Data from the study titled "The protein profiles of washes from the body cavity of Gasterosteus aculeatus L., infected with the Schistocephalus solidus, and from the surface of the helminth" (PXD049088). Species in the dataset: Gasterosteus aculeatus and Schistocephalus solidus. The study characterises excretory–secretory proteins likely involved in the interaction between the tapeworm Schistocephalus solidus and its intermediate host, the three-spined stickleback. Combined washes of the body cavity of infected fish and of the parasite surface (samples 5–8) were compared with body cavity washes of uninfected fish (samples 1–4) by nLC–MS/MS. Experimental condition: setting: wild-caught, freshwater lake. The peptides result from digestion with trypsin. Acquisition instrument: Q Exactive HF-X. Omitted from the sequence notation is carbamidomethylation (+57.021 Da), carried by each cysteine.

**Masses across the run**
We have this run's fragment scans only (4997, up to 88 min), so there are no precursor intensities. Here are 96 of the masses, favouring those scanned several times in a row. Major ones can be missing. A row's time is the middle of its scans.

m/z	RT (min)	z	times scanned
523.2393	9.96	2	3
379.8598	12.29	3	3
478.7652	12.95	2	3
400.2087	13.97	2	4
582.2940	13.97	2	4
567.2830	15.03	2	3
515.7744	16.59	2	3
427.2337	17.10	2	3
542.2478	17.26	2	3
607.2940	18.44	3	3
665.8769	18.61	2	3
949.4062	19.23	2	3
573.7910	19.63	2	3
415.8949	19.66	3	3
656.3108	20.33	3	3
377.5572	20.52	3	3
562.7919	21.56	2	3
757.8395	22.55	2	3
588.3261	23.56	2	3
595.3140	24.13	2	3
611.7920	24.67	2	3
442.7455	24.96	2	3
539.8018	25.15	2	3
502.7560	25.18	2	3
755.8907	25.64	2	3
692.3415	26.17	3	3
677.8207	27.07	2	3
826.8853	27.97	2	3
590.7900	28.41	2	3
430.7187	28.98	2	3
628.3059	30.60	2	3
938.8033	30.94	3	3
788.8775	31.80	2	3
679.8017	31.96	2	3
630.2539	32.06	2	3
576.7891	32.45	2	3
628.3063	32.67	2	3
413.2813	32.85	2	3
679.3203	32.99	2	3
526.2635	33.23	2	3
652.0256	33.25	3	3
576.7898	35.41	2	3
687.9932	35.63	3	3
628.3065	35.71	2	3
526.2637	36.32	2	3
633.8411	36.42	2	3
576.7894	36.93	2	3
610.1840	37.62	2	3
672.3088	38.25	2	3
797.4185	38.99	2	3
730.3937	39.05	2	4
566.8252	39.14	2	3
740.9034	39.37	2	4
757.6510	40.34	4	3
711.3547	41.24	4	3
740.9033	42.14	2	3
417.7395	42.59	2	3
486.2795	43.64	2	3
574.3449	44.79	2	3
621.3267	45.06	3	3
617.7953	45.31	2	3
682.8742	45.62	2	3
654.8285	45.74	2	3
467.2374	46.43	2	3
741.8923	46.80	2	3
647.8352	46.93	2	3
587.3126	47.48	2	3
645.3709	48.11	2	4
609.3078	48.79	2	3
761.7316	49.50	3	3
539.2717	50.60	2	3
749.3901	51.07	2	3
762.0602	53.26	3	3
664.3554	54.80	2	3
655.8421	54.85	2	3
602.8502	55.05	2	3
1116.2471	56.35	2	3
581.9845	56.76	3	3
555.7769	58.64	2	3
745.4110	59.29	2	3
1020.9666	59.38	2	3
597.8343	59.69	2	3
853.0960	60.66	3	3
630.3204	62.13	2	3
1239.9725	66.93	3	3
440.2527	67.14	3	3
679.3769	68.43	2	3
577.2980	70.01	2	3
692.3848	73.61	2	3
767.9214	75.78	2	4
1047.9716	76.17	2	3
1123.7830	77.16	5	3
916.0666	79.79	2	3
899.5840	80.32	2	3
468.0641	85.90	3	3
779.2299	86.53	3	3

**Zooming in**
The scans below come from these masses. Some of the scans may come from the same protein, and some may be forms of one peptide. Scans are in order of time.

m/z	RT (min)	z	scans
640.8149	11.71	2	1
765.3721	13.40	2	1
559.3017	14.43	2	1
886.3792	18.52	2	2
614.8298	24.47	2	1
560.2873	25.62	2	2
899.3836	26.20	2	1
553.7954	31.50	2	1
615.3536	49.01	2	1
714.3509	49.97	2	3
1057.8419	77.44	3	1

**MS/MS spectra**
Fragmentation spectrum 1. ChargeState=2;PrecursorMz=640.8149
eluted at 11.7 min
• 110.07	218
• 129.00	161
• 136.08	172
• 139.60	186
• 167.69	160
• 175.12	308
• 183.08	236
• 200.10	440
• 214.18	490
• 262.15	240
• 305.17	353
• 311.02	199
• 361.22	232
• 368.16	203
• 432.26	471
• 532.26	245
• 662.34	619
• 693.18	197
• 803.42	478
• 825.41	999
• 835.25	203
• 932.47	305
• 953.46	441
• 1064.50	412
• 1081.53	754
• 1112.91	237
Best match: AQQQYTEAVSR (confident)
Fragment annotation:
136.08,imm(Y)
175.12,y1
183.08,b2-NH3
200.10,b2
262.15,y2
361.22,y3
432.26,y4
532.26,y9-H2O++
662.34,y6
825.41,y7
953.46,y8
1064.50,y9-NH3
1081.53,y9

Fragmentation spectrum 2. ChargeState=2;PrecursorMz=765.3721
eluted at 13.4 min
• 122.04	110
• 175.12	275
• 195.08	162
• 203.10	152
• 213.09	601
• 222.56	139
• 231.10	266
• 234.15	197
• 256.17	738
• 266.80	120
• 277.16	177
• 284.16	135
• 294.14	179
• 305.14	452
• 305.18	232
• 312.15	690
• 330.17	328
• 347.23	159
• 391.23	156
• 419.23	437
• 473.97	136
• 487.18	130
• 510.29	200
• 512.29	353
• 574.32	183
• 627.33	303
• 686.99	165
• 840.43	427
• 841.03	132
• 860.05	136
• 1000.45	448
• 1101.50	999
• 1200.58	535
Best match: ETVVTCNVDTVHR (confident)
Fragment annotation:
175.12,y1
203.10,a2
213.09,b2-H2O
231.10,b2
312.15,b3-H2O
330.17,b3
512.29,y4
627.33,y5
840.43,y7
1000.45,y8
1101.50,y9
1200.58,y10

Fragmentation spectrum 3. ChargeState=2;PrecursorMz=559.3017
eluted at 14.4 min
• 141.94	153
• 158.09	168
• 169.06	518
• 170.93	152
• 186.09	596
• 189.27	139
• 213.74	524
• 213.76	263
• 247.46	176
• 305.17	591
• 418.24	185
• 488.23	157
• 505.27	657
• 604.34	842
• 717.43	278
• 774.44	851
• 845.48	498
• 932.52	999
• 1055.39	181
Best match: GQSAGLVSSVGR (confident)
Fragment annotation:
158.09,a2
169.06,b2-NH3
186.09,b2
418.24,y4
505.27,y5
604.34,y6
717.43,y7
774.44,y8
845.48,y9
932.52,y10

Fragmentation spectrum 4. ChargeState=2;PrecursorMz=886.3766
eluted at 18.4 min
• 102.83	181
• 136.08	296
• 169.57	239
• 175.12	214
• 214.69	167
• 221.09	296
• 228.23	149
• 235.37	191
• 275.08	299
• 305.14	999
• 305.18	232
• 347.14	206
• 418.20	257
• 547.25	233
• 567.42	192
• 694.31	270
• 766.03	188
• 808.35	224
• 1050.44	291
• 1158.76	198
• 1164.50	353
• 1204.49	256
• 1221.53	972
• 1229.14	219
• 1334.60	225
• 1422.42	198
Best match: YGGCLGNQNNFENER (confident)
Fragment annotation:
136.08,imm(Y)
175.12,y1
221.09,b2
275.08,internal GGC
418.20,y3
547.25,y4
694.31,y5
808.35,y6
1050.44,y8
1164.50,y9
1204.49,y10-NH3
1221.53,y10
1334.60,y11

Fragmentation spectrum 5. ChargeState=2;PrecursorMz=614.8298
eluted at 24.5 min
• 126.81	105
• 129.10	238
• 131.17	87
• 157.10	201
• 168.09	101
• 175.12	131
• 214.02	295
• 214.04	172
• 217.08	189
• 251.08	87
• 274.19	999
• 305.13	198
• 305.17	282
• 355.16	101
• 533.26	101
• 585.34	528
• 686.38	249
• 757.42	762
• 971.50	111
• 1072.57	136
Best match: GVTDVATPVDVR (confident)
Fragment annotation:
129.10,a2
157.10,b2
175.12,y1
217.08,internal TD
274.19,y2
355.16,b4-H2O
585.34,y5
686.38,y6
757.42,y7
971.50,y9
1072.57,y10

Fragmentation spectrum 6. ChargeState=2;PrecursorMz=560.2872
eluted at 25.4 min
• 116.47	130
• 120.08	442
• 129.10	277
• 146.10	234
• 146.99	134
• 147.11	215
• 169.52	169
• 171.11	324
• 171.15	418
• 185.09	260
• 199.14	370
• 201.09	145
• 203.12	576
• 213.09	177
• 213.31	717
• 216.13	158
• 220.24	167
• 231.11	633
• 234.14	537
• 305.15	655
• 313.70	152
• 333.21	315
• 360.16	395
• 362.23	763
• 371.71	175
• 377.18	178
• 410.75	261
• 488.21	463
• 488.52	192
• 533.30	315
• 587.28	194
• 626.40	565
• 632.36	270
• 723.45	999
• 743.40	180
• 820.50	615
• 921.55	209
Best match: (+26.02)-FGEQVAEVSK (fairly confident)
Fragment annotation:
120.08,imm(F)
129.10,y1-H2O
146.10,a1
147.11,y1
203.12,a2
216.13,y2-H2O
231.11,b2
234.14,y2
333.21,y3
360.16,b3
371.71,y7-H2O++
488.21,b4
533.30,y5
587.28,b5
632.36,y6
743.40,y7-NH3

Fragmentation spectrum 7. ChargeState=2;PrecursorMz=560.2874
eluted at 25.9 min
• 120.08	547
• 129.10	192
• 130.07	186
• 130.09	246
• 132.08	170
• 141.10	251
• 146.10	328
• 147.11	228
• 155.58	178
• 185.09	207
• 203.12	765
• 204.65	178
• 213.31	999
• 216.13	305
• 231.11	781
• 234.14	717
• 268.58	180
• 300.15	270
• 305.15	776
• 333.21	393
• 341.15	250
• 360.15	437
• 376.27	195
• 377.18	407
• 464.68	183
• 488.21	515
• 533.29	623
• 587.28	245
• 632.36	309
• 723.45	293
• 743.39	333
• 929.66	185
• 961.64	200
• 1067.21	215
Same precursor as scan 6. The peaks in common include scan 6's b3, b4, b5, y1, y2, y3, y5 and y6.
Best match: (+26.02)-FGEQVAEVSK (fairly confident)
Fragment annotation:
120.08,imm(F)
129.10,y1-H2O
130.09,y1-NH3
146.10,a1
147.11,y1
203.12,a2
216.13,y2-H2O
231.11,b2
234.14,y2
300.15,internal VAE
333.21,y3
360.15,b3
488.21,b4
533.29,y5
587.28,b5
632.36,y6
743.39,y7-NH3

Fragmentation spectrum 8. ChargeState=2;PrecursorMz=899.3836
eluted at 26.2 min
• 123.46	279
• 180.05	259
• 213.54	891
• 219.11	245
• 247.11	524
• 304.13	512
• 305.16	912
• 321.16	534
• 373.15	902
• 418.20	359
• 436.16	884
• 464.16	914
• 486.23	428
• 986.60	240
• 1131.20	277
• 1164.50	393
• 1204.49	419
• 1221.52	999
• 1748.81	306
Best match: (+26.02)-YGGCLGNQNNFENER (tentative)
Fragment annotation:
219.11,a2
247.11,b2
304.13,b3
418.20,y3
436.16,a4
464.16,b4
1164.50,y9
1204.49,y10-NH3
1221.52,y10

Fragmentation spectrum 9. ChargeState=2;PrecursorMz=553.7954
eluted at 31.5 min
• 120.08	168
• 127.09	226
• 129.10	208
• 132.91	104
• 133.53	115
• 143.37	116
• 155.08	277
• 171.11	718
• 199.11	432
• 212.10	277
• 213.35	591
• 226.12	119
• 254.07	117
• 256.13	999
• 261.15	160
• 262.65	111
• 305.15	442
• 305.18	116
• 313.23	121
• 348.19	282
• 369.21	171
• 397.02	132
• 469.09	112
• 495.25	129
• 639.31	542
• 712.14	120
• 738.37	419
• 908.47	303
Best match: (+26.02)-TAGLVSGFSNK (fairly confident)
Fragment annotation:
120.08,imm(F)
129.10,y1-H2O
171.11,a2
199.11,b2
256.13,b3
261.15,y2
348.19,y3
369.21,b4
495.25,y4
639.31,y6
738.37,y7
908.47,y9

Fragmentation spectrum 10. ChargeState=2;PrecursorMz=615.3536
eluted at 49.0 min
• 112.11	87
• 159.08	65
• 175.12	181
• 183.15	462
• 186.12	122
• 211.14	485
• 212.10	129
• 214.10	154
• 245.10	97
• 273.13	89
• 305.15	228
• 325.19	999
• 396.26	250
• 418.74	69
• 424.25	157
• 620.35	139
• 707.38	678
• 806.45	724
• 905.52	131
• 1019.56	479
Best match: (+26.02)-LANVVSGFQLR (leaning)
Fragment annotation:
112.11,a1
175.12,y1
183.15,a2
211.14,b2
325.19,b3
396.26,a4
424.25,b4
620.35,y5
707.38,y6
806.45,y7
905.52,y8
1019.56,y9

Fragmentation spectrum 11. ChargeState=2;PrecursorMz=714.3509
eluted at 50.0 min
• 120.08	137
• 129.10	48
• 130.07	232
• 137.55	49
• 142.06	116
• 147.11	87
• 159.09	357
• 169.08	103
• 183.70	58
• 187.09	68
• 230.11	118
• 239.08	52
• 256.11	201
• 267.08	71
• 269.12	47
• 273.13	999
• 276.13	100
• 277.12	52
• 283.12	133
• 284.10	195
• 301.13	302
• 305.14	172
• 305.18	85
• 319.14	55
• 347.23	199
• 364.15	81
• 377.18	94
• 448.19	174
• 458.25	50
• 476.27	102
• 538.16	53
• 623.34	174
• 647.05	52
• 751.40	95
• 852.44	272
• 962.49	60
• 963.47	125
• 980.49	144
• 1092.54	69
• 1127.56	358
Best match: NWFQTQFESLK (confident)
Fragment annotation:
120.08,imm(F)
129.10,y1-H2O
147.11,y1
159.09,imm(W)
230.11,internal QT
273.13,a2
276.13,internal FQ
277.12,internal FE
283.12,b2-H2O
284.10,b2-NH3
301.13,b2
347.23,y3
364.15,internal FES
377.18,internal FQT
448.19,b3
458.25,y4-H2O
476.27,y4
623.34,y5
751.40,y6
852.44,y7
962.49,y8-H2O
963.47,y8-NH3
980.49,y8
1127.56,y9

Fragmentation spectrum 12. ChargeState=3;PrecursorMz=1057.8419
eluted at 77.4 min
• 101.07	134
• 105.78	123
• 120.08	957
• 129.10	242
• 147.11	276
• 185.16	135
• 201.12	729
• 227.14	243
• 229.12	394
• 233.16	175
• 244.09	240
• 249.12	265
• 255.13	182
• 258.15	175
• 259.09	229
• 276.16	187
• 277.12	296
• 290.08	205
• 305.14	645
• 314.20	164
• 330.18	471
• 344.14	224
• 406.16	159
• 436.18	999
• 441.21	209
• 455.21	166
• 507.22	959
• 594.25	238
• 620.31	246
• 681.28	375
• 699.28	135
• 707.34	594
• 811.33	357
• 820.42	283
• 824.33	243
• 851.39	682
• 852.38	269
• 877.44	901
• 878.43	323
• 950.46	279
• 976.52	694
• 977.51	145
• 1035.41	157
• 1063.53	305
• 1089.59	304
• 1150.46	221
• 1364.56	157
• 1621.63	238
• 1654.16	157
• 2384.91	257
Best match: DLDQN(+0.98)GDDKVDFEEFLSLIVGLSIACEK at M+1 (fairly confident)
Fragment annotation:
101.07,imm(Q)
120.08,imm(F)
129.10,y1-H2O
147.11,y1
201.12,a2
229.12,b2
244.09,internal DQ
249.12,internal FE-CO
258.15,y2-H2O
259.09,internal EE
276.16,y2
277.12,internal FE
290.08,internal CE
314.20,internal LSL
344.14,b3
406.16,internal FEE
436.18,y3
507.22,y4
620.31,y5
707.34,y6
811.33,b14++
820.42,y7
877.44,y8
976.52,y9
1089.59,y10
1621.63,b14

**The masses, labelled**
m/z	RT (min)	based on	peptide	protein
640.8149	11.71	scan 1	AQQQYTEAVSR	Inter-alpha-trypsin inhibitor heavy chain H3-like (A0AAQ4NTF3)
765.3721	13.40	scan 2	ETVVTCNVDTVHR	SUEL-type lectin domain-containing protein (G3NPV0)
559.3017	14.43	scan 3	GQSAGLVSSVGR	Inter-alpha-trypsin inhibitor heavy chain H3-like (A0AAQ4NTF3)
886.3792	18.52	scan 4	YGGCLGNQNNFENER	Protein AMBP (G3PZJ8)
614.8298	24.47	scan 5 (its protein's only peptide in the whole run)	GVTDVATPVDVR	Carboxypeptidase A1 (A0AAQ4S0J7) (rests on one peptide)
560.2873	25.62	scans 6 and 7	(+26.02)-FGEQVAEVSK	Apolipoprotein C-I (A0AAQ4QQN1)
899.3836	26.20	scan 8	(+26.02)-YGGCLGNQNNFENER (only a guess)	Protein AMBP (G3PZJ8), if the peptide is right
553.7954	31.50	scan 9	(+26.02)-TAGLVSGFSNK	Apple domain-containing protein (G3NX96)
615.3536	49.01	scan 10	(+26.02)-LANVVSGFQLR (uncertain)	Apple domain-containing protein (G3NX96), if the peptide is right
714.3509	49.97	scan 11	NWFQTQFESLK	Apolipoprotein C-I (A0AAQ4QQN1)
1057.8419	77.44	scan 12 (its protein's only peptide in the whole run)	DLDQN(+0.98)GDDKVDFEEFLSLIVGLSIACEK at M+1	S100 calcium binding protein A10b (A0AAQ4SA75) (rests on one peptide)

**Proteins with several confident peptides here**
- Scans 1 and 3: 2 peptides of Inter-alpha-trypsin inhibitor heavy chain H3-like (A0AAQ4NTF3). These scans cover residues 95-117 of its 911 residues.
- Scans 6, 7 and 11: 2 peptides of Apolipoprotein C-I (A0AAQ4QQN1). These scans cover residues 34-43 and 67-77 of its 81 residues.